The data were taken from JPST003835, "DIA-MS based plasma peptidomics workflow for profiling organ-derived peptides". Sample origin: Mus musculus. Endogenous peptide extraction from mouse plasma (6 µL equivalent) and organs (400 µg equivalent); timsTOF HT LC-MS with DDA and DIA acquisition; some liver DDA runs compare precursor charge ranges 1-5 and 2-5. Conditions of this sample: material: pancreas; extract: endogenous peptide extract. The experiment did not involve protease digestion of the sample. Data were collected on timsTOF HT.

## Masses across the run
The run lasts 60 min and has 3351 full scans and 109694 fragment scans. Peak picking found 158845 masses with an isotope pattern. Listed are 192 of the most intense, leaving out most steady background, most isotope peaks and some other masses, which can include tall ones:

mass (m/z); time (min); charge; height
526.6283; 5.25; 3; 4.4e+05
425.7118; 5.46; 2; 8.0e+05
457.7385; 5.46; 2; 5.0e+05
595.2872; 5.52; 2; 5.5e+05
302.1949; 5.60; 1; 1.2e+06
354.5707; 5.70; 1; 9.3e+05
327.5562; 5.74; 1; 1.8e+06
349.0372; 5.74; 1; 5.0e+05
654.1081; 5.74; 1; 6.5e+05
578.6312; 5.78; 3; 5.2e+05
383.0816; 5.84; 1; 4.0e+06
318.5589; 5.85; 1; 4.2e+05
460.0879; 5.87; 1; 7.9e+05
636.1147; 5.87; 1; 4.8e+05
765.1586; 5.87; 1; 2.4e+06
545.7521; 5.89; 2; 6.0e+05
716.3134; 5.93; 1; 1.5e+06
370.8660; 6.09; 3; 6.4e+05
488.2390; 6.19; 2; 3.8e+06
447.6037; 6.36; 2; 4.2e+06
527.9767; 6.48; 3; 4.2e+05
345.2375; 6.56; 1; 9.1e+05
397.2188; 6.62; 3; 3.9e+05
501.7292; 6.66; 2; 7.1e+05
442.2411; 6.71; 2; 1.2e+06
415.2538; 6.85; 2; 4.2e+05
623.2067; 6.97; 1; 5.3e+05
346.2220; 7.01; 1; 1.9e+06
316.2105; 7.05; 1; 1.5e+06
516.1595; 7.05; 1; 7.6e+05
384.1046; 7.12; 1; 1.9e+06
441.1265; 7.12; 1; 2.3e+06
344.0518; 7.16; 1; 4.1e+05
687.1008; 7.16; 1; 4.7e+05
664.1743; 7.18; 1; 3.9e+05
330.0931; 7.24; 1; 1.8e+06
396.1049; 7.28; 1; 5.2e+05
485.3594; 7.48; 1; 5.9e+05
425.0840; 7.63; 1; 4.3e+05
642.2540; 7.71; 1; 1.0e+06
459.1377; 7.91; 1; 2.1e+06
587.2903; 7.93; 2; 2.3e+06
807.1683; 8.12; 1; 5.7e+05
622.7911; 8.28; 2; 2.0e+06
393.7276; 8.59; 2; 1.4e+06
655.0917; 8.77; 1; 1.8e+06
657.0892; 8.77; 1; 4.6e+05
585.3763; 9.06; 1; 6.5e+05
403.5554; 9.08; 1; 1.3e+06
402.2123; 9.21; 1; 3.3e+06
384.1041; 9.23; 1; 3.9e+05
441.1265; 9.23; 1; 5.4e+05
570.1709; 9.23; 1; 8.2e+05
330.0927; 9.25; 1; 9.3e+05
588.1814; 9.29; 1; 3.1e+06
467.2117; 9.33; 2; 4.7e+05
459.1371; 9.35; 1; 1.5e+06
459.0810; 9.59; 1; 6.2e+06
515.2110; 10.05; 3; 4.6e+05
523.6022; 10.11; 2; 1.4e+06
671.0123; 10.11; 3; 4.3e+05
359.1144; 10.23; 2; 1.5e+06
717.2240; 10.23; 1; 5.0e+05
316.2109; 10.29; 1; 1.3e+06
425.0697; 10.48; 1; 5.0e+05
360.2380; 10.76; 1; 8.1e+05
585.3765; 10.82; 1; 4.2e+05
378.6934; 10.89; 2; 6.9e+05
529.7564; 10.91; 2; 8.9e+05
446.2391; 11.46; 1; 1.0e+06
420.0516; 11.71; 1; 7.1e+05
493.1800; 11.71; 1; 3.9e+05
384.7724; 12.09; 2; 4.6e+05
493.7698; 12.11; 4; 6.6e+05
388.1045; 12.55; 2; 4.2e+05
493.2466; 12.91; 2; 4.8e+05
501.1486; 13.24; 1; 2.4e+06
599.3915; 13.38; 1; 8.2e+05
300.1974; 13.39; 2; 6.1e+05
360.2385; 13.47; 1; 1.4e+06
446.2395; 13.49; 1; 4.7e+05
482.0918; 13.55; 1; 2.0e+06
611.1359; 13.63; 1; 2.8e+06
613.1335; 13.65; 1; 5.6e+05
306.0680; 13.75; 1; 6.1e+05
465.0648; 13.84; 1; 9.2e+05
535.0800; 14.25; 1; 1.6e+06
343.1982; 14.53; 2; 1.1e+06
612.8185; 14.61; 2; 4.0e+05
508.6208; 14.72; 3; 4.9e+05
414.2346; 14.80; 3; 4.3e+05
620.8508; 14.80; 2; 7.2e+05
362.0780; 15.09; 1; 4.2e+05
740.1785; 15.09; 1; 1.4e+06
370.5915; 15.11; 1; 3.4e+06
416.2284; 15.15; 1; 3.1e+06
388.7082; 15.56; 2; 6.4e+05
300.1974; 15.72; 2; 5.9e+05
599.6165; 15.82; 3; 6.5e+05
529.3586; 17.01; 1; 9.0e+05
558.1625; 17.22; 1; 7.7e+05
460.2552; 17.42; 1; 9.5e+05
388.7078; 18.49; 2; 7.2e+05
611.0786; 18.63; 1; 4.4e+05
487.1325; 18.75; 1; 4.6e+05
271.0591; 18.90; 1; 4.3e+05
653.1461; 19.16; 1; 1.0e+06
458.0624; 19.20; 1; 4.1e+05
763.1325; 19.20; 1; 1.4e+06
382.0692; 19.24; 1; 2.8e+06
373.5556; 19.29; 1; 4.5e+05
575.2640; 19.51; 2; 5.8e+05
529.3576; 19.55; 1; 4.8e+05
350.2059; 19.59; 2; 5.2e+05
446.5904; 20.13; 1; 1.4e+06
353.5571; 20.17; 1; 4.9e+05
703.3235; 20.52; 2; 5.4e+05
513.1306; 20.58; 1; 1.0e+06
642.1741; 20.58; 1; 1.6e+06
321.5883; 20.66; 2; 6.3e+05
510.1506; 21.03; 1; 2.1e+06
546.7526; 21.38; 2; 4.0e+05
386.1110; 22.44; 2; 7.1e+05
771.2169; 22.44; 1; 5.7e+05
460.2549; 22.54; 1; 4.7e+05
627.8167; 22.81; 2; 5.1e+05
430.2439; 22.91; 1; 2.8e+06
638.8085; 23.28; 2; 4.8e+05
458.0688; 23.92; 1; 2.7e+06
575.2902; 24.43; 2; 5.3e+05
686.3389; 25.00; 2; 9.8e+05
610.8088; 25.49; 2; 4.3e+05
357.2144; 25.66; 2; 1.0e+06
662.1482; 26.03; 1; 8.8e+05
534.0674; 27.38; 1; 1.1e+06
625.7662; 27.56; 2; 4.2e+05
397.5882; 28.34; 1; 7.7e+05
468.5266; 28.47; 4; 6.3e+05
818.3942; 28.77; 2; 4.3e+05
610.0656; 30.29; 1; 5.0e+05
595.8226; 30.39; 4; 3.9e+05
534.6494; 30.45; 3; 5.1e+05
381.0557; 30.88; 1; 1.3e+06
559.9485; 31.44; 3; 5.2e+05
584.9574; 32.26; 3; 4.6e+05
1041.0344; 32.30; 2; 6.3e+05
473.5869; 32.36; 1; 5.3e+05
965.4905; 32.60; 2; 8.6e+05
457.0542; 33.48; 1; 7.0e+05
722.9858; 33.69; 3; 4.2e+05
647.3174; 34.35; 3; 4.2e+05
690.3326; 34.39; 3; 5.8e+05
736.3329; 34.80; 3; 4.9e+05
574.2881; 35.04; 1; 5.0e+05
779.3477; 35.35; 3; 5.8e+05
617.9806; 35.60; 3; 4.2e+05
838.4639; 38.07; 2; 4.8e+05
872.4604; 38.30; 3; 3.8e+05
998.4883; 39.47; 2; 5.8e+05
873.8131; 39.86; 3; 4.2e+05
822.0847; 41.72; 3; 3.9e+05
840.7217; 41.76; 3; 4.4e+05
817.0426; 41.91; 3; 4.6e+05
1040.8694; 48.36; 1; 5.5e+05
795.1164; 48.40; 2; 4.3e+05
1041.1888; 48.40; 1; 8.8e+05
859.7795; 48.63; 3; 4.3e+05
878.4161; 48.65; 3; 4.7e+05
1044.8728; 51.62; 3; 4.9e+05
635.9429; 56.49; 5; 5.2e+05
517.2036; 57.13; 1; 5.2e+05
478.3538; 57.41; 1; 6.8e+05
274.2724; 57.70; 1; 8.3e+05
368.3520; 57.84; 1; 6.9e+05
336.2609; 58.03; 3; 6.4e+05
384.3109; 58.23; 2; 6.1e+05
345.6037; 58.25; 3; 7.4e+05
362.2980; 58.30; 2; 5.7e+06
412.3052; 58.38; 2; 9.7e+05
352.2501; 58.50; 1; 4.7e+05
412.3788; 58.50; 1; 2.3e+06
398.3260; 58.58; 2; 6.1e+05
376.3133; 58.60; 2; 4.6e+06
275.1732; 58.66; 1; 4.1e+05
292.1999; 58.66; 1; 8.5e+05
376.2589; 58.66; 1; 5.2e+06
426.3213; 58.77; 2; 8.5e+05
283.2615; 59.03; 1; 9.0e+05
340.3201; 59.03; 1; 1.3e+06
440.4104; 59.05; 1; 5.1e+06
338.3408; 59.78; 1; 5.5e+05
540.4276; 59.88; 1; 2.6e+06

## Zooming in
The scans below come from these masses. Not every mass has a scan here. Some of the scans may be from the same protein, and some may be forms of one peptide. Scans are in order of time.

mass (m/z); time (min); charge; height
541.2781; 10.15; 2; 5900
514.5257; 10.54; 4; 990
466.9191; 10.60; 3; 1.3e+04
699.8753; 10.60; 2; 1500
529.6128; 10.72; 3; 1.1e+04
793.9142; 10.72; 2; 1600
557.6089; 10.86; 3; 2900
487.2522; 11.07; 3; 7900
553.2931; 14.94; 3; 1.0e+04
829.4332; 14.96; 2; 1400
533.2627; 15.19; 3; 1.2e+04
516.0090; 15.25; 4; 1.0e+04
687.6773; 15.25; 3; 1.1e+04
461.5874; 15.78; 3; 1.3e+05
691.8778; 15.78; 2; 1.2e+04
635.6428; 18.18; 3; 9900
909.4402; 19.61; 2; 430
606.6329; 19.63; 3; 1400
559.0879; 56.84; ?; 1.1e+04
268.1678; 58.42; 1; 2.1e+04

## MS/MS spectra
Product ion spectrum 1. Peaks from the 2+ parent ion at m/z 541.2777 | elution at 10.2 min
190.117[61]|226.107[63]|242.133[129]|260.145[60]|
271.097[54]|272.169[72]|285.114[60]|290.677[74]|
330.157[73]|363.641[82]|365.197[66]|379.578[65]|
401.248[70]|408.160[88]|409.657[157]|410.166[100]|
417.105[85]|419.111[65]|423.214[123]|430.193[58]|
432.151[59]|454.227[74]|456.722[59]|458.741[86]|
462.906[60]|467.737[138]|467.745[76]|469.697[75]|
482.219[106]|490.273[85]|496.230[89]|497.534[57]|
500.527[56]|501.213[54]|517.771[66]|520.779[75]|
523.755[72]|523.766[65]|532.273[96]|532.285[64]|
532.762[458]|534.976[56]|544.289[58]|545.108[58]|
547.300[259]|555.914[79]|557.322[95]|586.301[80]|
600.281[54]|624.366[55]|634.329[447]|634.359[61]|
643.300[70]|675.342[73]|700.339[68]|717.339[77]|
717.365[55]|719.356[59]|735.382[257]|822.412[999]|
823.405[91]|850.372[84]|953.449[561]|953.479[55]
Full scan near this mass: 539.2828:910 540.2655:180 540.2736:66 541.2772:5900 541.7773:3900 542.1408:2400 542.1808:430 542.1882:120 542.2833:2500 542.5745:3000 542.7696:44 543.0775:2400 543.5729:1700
Suggested sequence: KMSTSGPRAF
Match probability: 99%
Runners-up: none
Protein: Keratin, type II cytoskeletal 8 (Krt8, P11679) (or a close relative)
Peak assignments:
490.273	y4
547.300	y5 +G
634.329	y6 +S
735.382	y7 +T
822.412	y8 +S
953.449	y9 +M
260.145	b2 +KM
423.214	b8²⁺
458.741	b9²⁺ +A
717.365	y7-H2O
242.133	b2-H2O
532.273	prec-H2O²⁺
532.762	prec-NH3²⁺

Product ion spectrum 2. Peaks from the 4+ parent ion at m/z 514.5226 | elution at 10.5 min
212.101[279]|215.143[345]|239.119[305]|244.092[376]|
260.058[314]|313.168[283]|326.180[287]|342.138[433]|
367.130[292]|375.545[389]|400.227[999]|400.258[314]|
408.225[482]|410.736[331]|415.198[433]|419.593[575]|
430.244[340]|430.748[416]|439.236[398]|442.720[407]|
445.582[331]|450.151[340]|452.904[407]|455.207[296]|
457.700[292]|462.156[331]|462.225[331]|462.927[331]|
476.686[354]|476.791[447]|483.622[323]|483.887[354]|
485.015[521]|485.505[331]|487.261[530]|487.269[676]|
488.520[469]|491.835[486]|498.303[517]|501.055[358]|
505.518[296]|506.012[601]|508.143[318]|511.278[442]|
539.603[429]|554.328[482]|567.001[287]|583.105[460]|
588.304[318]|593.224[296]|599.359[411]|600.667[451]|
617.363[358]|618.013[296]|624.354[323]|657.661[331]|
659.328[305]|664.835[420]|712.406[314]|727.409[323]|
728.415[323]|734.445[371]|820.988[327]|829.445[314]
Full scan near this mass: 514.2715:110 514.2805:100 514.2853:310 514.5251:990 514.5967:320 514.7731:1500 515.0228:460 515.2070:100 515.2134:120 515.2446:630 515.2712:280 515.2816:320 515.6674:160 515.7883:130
Suggested sequence: [Acetyl]-SIRVTQKSYKM[Oxidation]STSGPRA
Match probability: 90%
Runners-up: none
Protein: Keratin, type II cytoskeletal 8 (Krt8, P11679) (or a close relative)
Peak assignments:
400.227	y4
487.261	y5 +S
588.304	y6 +T
664.835	y12²⁺
498.303	b4
599.359	b5 +T
727.409	b6 +Q
617.363	b10²⁺
326.180	y3-NH3
215.143	a2

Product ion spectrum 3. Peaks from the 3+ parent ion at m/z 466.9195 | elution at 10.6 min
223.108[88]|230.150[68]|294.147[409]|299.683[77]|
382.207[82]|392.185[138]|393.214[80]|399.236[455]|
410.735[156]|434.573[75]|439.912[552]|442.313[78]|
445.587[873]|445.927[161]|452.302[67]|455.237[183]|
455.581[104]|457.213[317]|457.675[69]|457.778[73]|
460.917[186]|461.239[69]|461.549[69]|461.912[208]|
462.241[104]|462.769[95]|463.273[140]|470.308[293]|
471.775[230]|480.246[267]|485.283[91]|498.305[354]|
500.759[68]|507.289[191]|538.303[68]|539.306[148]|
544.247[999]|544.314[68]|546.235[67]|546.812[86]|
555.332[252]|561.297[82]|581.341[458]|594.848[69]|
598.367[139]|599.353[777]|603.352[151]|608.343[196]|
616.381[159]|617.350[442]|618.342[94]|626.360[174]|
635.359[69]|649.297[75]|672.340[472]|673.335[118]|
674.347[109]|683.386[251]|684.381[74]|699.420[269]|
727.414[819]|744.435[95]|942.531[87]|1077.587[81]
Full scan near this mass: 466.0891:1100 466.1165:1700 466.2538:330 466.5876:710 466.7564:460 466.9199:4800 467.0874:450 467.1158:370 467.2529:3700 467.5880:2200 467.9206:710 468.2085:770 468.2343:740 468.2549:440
Relative to scan 2, the neutral mass is about 656.32 Da lighter. Shared peaks include scan 2's b4, b5, b6 and b10²⁺.
Suggested sequence: [Acetyl]-SIRVTQKSYKM[Oxidation]
Match probability: 99%
Runners-up: none
Protein: Keratin, type II cytoskeletal 8 (Krt8, P11679) (or a close relative)
Peak assignments:
294.147	y2 +KM[Oxidation]
457.213	y3 +Y
544.247	y4 +S
672.340	y5 +K
500.759	y8²⁺ +VTQ
635.359	y10²⁺ +IR
399.236	b3 +[Acetyl]-SIR
498.305	b4 +V
599.353	b5 +T
727.414	b6 +Q
942.531	b8 +KS
471.775	b8²⁺
617.350	b10²⁺ +YK
230.150	y2-CH4SO
393.214	y3-CH4SO
480.246	y4-CH4SO
392.185	y6-NH3²⁺
603.352	y10-CH4SO²⁺
626.360	y10-H2O²⁺
382.207	b3-NH3
581.341	b5-H2O
462.769	b8-H2O²⁺
608.343	b10-H2O²⁺
470.308	a4
699.420	a6
445.587	prec-CH4SO³⁺
460.917	prec-H2O³⁺
461.239	prec-NH3³⁺
485.283	internal RVTQ

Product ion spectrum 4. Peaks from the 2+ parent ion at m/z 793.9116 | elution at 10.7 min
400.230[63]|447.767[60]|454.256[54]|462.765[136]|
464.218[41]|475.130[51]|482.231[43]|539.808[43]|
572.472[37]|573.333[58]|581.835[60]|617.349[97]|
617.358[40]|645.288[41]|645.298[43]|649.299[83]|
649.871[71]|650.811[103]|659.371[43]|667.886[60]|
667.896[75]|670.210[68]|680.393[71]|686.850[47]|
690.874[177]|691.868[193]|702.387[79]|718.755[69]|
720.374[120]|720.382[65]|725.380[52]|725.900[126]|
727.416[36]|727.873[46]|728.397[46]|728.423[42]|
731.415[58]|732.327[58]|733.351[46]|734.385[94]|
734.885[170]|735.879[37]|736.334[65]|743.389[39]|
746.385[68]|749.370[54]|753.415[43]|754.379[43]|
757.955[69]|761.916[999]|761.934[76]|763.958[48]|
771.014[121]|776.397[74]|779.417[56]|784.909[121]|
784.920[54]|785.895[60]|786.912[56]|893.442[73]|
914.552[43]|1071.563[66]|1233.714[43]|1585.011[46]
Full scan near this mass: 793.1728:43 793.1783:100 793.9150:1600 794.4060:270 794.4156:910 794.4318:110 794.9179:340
Against scan 3, this peptide measures about 188.07 Da heavier. Recurring here: that scan's b6 and b10²⁺. Moved by the same mass: scan 3's y2 to 482.231 (y4 here), y3 to 645.288 (y5 here), y4 to 732.327 (y6 here).
Suggested sequence: [Acetyl]-SIRVTQKSYKM[Oxidation]ST
Match probability: 98%
Runners-up: none
Protein: Keratin, type II cytoskeletal 8 (Krt8, P11679) (or a close relative)
Peak assignments:
482.231	y4
645.288	y5 +Y
732.327	y6 +S
727.416	b6
1233.714	b10
617.349	b10²⁺
690.874	b11²⁺ +M[Oxidation]
734.385	b12²⁺ +S
464.218	y4-H2O
720.382	y12-H2O²⁺
462.765	b8-H2O²⁺
725.380	b12-H2O²⁺
761.916	prec-CH4SO²⁺
784.909	prec-H2O²⁺

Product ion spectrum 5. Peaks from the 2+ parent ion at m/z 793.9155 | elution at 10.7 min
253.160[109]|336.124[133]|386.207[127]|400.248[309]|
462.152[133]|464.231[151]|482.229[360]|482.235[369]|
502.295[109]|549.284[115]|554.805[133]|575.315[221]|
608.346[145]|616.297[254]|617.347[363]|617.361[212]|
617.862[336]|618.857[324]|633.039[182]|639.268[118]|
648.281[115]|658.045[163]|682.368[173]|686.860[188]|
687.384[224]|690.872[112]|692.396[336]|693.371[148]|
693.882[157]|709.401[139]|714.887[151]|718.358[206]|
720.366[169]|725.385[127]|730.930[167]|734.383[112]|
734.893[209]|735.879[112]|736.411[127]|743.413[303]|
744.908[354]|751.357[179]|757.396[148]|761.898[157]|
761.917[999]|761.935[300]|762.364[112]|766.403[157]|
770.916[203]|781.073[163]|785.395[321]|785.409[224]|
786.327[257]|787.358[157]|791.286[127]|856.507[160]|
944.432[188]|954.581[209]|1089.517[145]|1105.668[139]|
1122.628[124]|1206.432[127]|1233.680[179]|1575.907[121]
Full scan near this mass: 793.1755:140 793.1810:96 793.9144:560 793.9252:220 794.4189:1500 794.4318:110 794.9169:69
The same precursor as scan 4 and at about the same time. The peaks in common include scan 4's b10²⁺, b11²⁺, b12²⁺ and y4.
Suggested sequence: [Acetyl]-SIRVTQKSYKM[Oxidation]ST
Match probability: 85%
Runners-up: none
Protein: Keratin, type II cytoskeletal 8 (Krt8, P11679) (or a close relative)
Peak assignments:
482.229	y4
1089.517	y9
1233.680	b10
617.347	b10²⁺
690.872	b11²⁺ +M[Oxidation]
734.383	b12²⁺ +S
336.124	y3-H2O
709.401	b6-H2O
608.346	b10-H2O²⁺
682.368	b11-NH3²⁺
725.385	b12-H2O²⁺
761.917	prec-CH4SO²⁺
785.395	prec-NH3²⁺

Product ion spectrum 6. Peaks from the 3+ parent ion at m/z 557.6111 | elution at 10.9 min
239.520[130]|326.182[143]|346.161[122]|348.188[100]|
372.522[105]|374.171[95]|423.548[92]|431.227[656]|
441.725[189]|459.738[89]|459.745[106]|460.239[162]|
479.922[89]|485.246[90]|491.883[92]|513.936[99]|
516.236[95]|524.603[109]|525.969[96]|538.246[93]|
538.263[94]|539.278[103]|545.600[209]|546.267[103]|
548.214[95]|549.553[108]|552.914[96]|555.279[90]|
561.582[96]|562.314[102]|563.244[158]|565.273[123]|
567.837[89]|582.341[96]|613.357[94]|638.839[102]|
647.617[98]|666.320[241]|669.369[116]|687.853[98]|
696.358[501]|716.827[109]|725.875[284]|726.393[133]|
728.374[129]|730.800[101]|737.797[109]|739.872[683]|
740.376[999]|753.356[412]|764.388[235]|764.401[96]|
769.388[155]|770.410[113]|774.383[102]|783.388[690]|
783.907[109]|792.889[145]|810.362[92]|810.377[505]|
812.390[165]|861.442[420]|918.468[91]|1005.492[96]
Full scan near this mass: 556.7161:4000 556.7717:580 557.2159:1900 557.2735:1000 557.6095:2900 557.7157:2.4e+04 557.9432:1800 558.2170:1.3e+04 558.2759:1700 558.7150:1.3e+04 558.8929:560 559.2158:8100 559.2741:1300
Suggested sequence: SSRSFTSGPGARISSSS
Match probability: 99%
Runners-up: none
Protein: Keratin, type II cytoskeletal 8 (Krt8, P11679) (or a close relative)
Peak assignments:
764.388	y8
861.442	y9 +P
431.227	y9²⁺
918.468	y10 +G
459.738	y10²⁺
1005.492	y11 +S
565.273	b5
666.320	b6 +T
753.356	b7 +S
810.377	b8 +G
696.358	b14²⁺
739.872	b15²⁺ +S
783.388	b16²⁺ +S
740.376	y15-NH3²⁺
687.853	b14-NH3²⁺
774.383	b16-H2O²⁺
582.341	internal PGARIS

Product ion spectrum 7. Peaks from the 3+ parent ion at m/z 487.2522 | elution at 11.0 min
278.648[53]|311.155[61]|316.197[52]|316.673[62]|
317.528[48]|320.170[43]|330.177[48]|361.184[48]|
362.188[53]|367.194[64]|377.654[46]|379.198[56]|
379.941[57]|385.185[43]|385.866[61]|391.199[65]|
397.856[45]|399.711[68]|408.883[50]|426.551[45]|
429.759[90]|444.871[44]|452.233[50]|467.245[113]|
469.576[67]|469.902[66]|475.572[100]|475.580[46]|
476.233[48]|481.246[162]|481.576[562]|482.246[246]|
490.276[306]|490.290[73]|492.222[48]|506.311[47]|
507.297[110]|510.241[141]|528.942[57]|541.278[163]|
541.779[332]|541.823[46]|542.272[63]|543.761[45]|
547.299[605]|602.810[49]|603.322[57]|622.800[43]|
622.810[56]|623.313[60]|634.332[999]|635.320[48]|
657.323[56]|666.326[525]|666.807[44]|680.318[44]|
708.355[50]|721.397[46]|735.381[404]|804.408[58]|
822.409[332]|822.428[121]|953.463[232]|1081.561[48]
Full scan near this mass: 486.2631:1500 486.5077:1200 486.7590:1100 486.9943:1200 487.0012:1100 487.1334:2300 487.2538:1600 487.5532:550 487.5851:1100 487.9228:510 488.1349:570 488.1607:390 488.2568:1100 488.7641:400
Against scan 1, this peptide measures about 378.19 Da heavier. Recurring here: that scan's y4, y5, y6, y7, y8 and y9.
Suggested sequence: KSYKMSTSGPRAF
Match probability: 99%
Runners-up: none
Protein: Keratin, type II cytoskeletal 8 (Krt8, P11679) (or a close relative)
Peak assignments:
490.276	y4
547.299	y5 +G
634.332	y6 +S
735.381	y7 +T
822.409	y8 +S
953.463	y9 +M
1081.561	y10 +K
541.278	y10²⁺
622.810	y11²⁺ +Y
666.326	y12²⁺ +S
379.198	b3 +KSY
507.297	b4 +K
804.408	y8-H2O
657.323	y12-H2O²⁺
361.184	b3-H2O
311.155	b5-NH3²⁺
481.246	prec-H2O³⁺
481.576	prec-NH3³⁺
510.241	internal SYKM
623.313	y11²⁺ M+1

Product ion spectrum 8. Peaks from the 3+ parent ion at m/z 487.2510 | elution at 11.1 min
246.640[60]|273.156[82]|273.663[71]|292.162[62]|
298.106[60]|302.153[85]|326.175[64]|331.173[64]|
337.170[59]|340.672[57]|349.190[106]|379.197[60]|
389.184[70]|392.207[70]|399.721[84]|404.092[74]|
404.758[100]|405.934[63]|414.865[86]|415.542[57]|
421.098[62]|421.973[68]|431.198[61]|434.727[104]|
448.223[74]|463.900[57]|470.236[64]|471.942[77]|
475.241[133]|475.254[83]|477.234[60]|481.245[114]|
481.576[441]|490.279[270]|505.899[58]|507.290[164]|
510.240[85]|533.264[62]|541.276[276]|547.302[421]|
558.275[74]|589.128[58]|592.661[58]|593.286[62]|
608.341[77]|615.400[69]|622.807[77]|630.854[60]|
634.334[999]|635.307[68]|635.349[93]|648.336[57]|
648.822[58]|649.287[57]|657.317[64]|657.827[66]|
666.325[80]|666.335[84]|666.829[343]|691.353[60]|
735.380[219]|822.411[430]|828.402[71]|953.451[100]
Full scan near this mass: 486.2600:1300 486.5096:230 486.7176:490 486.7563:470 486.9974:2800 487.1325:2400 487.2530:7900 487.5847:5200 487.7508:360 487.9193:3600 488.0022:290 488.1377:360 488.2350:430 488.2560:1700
Same precursor as scan 7 and at about the same time. Shared peaks include that scan's y5, y6, y7, y8, y9, y10²⁺, y11²⁺ and y12²⁺.
Suggested sequence: KSYKMSTSGPRAF
Match probability: 99%
Runners-up: none
Protein: Keratin, type II cytoskeletal 8 (Krt8, P11679) (or a close relative)
Peak assignments:
490.279	y4
547.302	y5 +G
634.334	y6 +S
735.380	y7 +T
822.411	y8 +S
953.451	y9 +M
477.234	y9²⁺
541.276	y10²⁺ +K
622.807	y11²⁺ +Y
415.542	y11³⁺
666.325	y12²⁺ +S
379.197	b3 +KSY
507.290	b4 +K
657.317	y12-H2O²⁺
448.223	b8-H2O²⁺
481.245	prec-H2O³⁺
481.576	prec-NH3³⁺
510.240	internal SYKM

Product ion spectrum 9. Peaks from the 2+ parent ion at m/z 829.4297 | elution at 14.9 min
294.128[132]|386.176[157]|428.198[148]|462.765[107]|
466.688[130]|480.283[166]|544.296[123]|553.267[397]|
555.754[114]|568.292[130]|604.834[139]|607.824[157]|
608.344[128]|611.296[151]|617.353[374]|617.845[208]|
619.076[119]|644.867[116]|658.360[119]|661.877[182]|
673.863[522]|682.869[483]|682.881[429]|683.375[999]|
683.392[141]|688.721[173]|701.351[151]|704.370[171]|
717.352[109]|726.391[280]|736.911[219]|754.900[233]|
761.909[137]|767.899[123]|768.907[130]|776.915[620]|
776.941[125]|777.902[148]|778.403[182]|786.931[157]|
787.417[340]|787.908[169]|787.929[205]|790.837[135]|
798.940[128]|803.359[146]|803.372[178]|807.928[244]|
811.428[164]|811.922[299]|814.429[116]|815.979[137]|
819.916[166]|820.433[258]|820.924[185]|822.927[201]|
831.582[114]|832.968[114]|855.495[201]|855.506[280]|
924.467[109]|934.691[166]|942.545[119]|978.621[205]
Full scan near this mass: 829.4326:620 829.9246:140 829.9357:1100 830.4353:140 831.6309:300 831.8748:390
Relative to scan 5, the neutral mass is about 71.03 Da heavier. Recurring here: that scan's b10²⁺. Shifted by that mass, divided by the ion's charge: scan 5's b11²⁺ to 726.391 (b12²⁺ here), y4 to 553.267 (y5 here).
Suggested sequence: [Acetyl]-SIRVTQKSYKMSTS
Match probability: 70%
Runners-up: SIRVTQK[Acetyl]SYKMSTS, 20%
The site of the modification is ambiguous.
Protein: Keratin, type II cytoskeletal 8 (Krt8, P11679) (or a close relative)
Peak assignments (first sequence):
294.128	y3 +STS
553.267	y5 +KM
803.359	y7 +SY
855.506	b7
942.545	b8 +S
617.353	b10²⁺ +YK
682.869	b11²⁺ +M
726.391	b12²⁺ +S
776.915	b13²⁺ +T
462.765	b8-H2O²⁺
544.296	b9-H2O²⁺
608.344	b10-H2O²⁺
673.863	b11-H2O²⁺
767.899	b13-H2O²⁺
820.433	prec-H2O²⁺
820.924	prec-NH3²⁺

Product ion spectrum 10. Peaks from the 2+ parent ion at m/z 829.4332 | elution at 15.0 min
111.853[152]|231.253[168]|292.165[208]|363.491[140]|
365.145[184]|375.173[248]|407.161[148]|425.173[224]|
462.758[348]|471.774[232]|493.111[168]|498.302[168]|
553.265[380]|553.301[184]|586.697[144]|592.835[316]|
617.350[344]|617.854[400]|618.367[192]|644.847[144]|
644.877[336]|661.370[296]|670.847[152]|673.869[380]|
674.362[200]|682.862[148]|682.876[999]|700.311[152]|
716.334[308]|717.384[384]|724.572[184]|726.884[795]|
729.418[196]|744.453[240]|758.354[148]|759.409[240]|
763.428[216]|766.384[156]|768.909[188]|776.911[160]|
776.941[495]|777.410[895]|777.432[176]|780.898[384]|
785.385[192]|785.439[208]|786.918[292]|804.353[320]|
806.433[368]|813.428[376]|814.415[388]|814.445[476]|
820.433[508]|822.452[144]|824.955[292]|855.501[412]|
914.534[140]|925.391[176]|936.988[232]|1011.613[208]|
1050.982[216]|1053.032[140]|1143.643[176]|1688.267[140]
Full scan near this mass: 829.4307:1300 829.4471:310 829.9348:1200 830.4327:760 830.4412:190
Against scan 4, this peptide measures about 71.04 Da heavier. The peaks in common include scan 4's b10²⁺. Moved by the same mass: scan 4's y4 to 553.265 (y5 here), y5 to 716.334 (y6 here).
Suggested sequence: [Acetyl]-SIRVTQKSYKMSTS
Match probability: 98%
Runners-up: none
Protein: Keratin, type II cytoskeletal 8 (Krt8, P11679) (or a close relative)
Peak assignments:
425.173	y4
553.265	y5 +K
716.334	y6 +Y
498.302	b4
855.501	b7 +TQK
471.774	b8²⁺ +S
553.301	b9²⁺ +Y
617.350	b10²⁺ +K
682.876	b11²⁺ +M
776.911	b13²⁺ +ST
407.161	y4-H2O
462.758	b8-H2O²⁺
673.869	b11-H2O²⁺
674.362	b11-NH3²⁺
717.384	b12-H2O²⁺
820.433	prec-H2O²⁺
617.854	b10²⁺ M+1

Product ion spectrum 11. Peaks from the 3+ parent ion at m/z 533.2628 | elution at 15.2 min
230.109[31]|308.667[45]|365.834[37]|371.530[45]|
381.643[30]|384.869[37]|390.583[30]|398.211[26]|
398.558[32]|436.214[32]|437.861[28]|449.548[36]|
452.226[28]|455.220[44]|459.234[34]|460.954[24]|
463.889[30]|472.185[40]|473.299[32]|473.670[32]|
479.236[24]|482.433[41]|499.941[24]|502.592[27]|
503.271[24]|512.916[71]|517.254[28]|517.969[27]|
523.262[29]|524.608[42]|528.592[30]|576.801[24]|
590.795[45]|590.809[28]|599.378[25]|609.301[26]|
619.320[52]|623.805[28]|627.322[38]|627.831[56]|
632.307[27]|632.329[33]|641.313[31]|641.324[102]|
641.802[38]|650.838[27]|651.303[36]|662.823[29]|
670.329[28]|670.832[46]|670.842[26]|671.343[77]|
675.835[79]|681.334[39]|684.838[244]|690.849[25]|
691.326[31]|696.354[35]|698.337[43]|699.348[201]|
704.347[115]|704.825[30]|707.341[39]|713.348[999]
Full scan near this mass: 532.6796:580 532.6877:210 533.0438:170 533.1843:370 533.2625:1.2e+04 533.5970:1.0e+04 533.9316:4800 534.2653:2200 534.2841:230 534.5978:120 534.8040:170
Suggested sequence: SGPRAFSSRSFTSGPG
Match probability: 90%
Runners-up: none
Protein: Keratin, type II cytoskeletal 8 (Krt8, P11679) (or a close relative)
Peak assignments:
398.211	b4
308.667	b6²⁺ +AF
517.254	b10²⁺
590.795	b11²⁺ +F
641.324	b12²⁺ +T
684.838	b13²⁺ +S
713.348	b14²⁺ +G
670.329	y13-NH3²⁺
452.226	b5-NH3
632.307	b12-H2O²⁺
675.835	b13-H2O²⁺
704.347	b14-H2O²⁺
704.825	b14-NH3²⁺
670.832	y13-NH3²⁺ M+1

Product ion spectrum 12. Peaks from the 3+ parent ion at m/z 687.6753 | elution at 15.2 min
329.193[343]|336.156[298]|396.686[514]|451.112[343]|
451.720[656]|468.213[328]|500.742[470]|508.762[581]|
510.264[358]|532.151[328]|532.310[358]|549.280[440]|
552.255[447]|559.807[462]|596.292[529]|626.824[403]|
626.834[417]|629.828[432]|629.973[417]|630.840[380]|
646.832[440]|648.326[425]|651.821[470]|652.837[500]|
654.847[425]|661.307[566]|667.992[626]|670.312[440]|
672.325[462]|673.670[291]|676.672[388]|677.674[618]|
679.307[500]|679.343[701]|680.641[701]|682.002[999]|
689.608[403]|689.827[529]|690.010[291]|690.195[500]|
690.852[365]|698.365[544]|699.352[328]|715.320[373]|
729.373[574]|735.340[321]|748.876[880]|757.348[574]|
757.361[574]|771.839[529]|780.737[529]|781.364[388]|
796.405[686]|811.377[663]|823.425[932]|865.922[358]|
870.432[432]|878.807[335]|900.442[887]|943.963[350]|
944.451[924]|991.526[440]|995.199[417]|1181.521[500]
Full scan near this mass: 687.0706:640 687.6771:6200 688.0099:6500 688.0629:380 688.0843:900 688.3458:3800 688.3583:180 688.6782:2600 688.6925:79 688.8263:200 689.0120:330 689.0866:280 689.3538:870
Suggested sequence: SSRSFTSGPGARISSSSFSR
Match probability: 99%
Runners-up: none
Protein: Keratin, type II cytoskeletal 8 (Krt8, P11679) (or a close relative)
Peak assignments:
670.312	y6
757.348	y7 +S
870.432	y8 +I
549.280	y10²⁺ +AR
654.847	y13²⁺ +GPG
698.365	y14²⁺ +S
748.876	y15²⁺ +T
865.922	y17²⁺ +SF
596.292	b12²⁺
652.837	b13²⁺ +I
900.442	b18²⁺
943.963	b19²⁺ +S
689.827	y14-NH3²⁺
735.340	b7-H2O
396.686	b8-H2O²⁺
682.002	prec-NH3³⁺
336.156	internal SFT

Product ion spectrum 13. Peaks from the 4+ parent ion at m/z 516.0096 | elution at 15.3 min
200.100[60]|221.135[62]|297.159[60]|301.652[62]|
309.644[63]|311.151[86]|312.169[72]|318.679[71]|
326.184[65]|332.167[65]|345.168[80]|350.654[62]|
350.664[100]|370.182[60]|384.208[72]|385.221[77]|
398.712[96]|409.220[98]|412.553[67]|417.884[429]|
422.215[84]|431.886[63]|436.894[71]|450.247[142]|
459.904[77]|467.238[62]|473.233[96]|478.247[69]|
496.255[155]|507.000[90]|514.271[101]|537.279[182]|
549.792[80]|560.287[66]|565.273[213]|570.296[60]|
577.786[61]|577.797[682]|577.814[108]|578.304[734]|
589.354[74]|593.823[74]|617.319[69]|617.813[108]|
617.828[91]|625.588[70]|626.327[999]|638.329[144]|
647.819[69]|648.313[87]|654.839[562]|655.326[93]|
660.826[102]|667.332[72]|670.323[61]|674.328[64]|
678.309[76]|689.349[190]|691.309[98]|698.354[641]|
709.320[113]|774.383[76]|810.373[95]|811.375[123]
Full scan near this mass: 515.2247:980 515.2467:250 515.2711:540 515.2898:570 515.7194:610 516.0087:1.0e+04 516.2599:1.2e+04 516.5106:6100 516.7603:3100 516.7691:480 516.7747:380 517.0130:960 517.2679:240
Same neutral mass as scan 12, in a different charge state and at about the same time. The peaks in common include scan 12's y6, y13²⁺ and y14²⁺.
Suggested sequence: SSRSFTSGPGARISSSSFSR
Match probability: 90%
Runners-up: none
Protein: Keratin, type II cytoskeletal 8 (Krt8, P11679) (or a close relative)
Peak assignments:
409.220	y3 +FSR
496.255	y4 +S
670.323	y6 +SS
577.797	y11²⁺
626.327	y12²⁺ +P
417.884	y12³⁺
654.839	y13²⁺ +G
436.894	y13³⁺
698.354	y14²⁺ +S
565.273	b5
810.373	b8 +TSG
478.247	y4-H2O
617.319	y12-H2O²⁺
617.813	y12-NH3²⁺
689.349	y14-H2O²⁺
648.313	b6-H2O
774.383	b16-H2O²⁺
537.279	a5
578.304	y11²⁺ M+1

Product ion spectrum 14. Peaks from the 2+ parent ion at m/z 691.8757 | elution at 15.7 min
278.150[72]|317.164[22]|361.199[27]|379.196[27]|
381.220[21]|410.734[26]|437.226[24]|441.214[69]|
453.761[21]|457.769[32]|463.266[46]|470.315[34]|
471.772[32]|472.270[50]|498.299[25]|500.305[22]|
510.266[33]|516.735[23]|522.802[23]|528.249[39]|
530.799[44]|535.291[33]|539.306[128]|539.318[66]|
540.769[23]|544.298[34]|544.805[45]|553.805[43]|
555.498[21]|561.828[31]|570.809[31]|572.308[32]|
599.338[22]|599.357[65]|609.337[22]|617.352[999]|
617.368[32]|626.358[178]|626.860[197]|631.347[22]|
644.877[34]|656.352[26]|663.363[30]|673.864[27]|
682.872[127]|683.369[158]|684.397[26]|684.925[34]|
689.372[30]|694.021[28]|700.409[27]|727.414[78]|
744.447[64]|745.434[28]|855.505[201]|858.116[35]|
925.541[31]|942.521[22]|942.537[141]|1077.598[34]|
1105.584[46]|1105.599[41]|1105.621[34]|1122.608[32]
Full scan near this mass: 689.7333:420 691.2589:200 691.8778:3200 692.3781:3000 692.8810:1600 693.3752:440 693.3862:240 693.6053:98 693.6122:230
Against scan 3, this peptide measures about 16.00 Da lighter. The peaks in common include scan 3's b4, b5, b6, b8, b8²⁺ and b10²⁺. Moved by the same mass: that scan's y2 to 278.150, y3 to 441.214, y4 to 528.249, y5 to 656.352.
Suggested sequence: [Acetyl]-SIRVTQKSYKM
Match probability: 99%
Runners-up: none
Protein: Keratin, type II cytoskeletal 8 (Krt8, P11679) (or a close relative)
Peak assignments:
278.150	y2 +KM
441.214	y3 +Y
528.249	y4 +S
656.352	y5 +K
570.809	y9²⁺
498.299	b4
599.357	b5 +T
727.414	b6 +Q
855.505	b7 +K
942.537	b8 +S
471.772	b8²⁺
1105.599	b9 +Y
617.352	b10²⁺ +K
1122.608	y9-H2O
381.220	b3-H2O
463.266	b8-NH3²⁺
544.298	b9-H2O²⁺
1077.598	a9
682.872	prec-H2O²⁺
683.369	prec-NH3²⁺
379.196	internal KSY
544.805	b9-H2O²⁺ M+1

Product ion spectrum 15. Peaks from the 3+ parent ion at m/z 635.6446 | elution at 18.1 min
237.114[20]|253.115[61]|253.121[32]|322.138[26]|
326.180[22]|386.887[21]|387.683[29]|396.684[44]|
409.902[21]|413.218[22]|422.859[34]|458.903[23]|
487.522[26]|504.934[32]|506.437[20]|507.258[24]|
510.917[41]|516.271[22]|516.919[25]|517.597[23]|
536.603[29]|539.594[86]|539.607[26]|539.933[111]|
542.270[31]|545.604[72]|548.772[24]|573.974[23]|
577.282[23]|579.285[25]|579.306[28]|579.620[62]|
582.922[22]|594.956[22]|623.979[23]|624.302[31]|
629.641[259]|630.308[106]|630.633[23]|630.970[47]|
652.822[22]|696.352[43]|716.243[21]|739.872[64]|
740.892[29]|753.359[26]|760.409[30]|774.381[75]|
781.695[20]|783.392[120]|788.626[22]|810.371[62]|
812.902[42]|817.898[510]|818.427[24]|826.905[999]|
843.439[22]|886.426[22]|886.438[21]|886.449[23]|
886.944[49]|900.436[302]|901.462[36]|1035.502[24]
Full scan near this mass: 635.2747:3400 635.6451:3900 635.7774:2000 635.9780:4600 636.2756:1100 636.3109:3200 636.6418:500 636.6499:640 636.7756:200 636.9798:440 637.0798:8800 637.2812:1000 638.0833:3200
Against scan 6, the neutral mass is about 234.10 Da heavier. The peaks in common include scan 6's b7, b8, b14²⁺, b15²⁺ and b16²⁺.
Suggested sequence: SSRSFTSGPGARISSSSFS
Match probability: 90%
Runners-up: none
Protein: Keratin, type II cytoskeletal 8 (Krt8, P11679) (or a close relative)
Peak assignments:
253.121	y2 +FS
753.359	b7
810.371	b8 +G
1035.502	b11 +PGA
696.352	b14²⁺ +RIS
739.872	b15²⁺ +S
783.392	b16²⁺ +S
826.905	b17²⁺ +S
900.436	b18²⁺ +F
322.138	y3-H2O
396.684	b8-H2O²⁺
774.381	b16-H2O²⁺
817.898	b17-H2O²⁺
629.641	prec-H2O³⁺

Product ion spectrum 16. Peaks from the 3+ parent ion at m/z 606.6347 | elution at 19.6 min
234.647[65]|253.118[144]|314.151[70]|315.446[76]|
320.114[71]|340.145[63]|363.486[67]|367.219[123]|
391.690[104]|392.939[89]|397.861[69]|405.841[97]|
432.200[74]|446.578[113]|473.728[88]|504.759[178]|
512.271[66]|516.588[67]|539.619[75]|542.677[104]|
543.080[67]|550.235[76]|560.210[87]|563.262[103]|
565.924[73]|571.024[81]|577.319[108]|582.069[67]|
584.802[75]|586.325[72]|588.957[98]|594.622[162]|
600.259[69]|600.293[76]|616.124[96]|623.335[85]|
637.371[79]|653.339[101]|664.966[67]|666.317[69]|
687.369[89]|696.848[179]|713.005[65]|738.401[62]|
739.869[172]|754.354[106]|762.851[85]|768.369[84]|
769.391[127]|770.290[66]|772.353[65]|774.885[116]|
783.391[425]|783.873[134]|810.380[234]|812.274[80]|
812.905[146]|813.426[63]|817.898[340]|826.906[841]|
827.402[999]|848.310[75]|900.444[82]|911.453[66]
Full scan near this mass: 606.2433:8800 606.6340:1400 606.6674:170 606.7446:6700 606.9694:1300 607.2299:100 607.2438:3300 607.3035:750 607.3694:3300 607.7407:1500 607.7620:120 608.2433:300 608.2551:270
Against scan 15, this peptide measures about 87.03 Da lighter. Shared peaks include that scan's b8, b15²⁺ and b17²⁺. Moved by the same mass: scan 15's b7 to 666.317 (b6 here).
Suggested sequence: SSRSFTSGPGARISSSSF
Match probability: 90%
Runners-up: none
Protein: Keratin, type II cytoskeletal 8 (Krt8, P11679) (or a close relative)
Peak assignments:
253.118	y2 +SF
340.145	y3 +S
783.391	y7
911.453	y9 +GA
504.759	y10²⁺ +P
666.317	b6
810.380	b8 +SG
739.869	b15²⁺
826.906	b17²⁺ +SS
314.151	b3-NH3
473.728	b10-H2O²⁺
774.885	b16-NH3²⁺
817.898	b17-H2O²⁺
827.402	b17²⁺ M+1

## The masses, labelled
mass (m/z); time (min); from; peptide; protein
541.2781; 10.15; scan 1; KMSTSGPRAF; Krt8 (or a close relative)
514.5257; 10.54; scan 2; [Acetyl]-SIRVTQKSYKM[Oxidation]STSGPRA; Krt8 (or a close relative)
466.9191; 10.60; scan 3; [Acetyl]-SIRVTQKSYKM[Oxidation]; Krt8 (or a close relative)
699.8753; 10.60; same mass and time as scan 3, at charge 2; [Acetyl]-SIRVTQKSYKM[Oxidation]; Krt8 (or a close relative)
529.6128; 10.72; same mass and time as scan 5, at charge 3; [Acetyl]-SIRVTQKSYKM[Oxidation]ST; Krt8 (or a close relative)
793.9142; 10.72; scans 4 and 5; [Acetyl]-SIRVTQKSYKM[Oxidation]ST; Krt8 (or a close relative)
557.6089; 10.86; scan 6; SSRSFTSGPGARISSSS; Krt8 (or a close relative)
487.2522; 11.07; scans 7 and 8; KSYKMSTSGPRAF; Krt8 (or a close relative)
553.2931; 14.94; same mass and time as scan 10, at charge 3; [Acetyl]-SIRVTQKSYKMSTS; Krt8 (or a close relative)
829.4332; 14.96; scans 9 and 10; [Acetyl]-SIRVTQKSYKMSTS; Krt8 (or a close relative)
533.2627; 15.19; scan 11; SGPRAFSSRSFTSGPG; Krt8 (or a close relative)
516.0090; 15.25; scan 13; SSRSFTSGPGARISSSSFSR; Krt8 (or a close relative)
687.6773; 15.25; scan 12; SSRSFTSGPGARISSSSFSR; Krt8 (or a close relative)
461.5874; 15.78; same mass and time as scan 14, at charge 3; [Acetyl]-SIRVTQKSYKM; Krt8 (or a close relative)
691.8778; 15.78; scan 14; [Acetyl]-SIRVTQKSYKM; Krt8 (or a close relative)
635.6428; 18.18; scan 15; SSRSFTSGPGARISSSSFS; Krt8 (or a close relative)
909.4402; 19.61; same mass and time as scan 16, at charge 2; SSRSFTSGPGARISSSSF; Krt8 (or a close relative)
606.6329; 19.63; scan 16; SSRSFTSGPGARISSSSF; Krt8 (or a close relative)
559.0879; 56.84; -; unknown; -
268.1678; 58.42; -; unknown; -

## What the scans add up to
- Scans 1, 2, 3, 4, 5, 6, 7, 8, 9, 10, 11, 12, 13, 14, 15 and 16: 11 peptides of Keratin, type II cytoskeletal 8 (Krt8, P11679). These scans cover residues 2-40 of its 490 residues.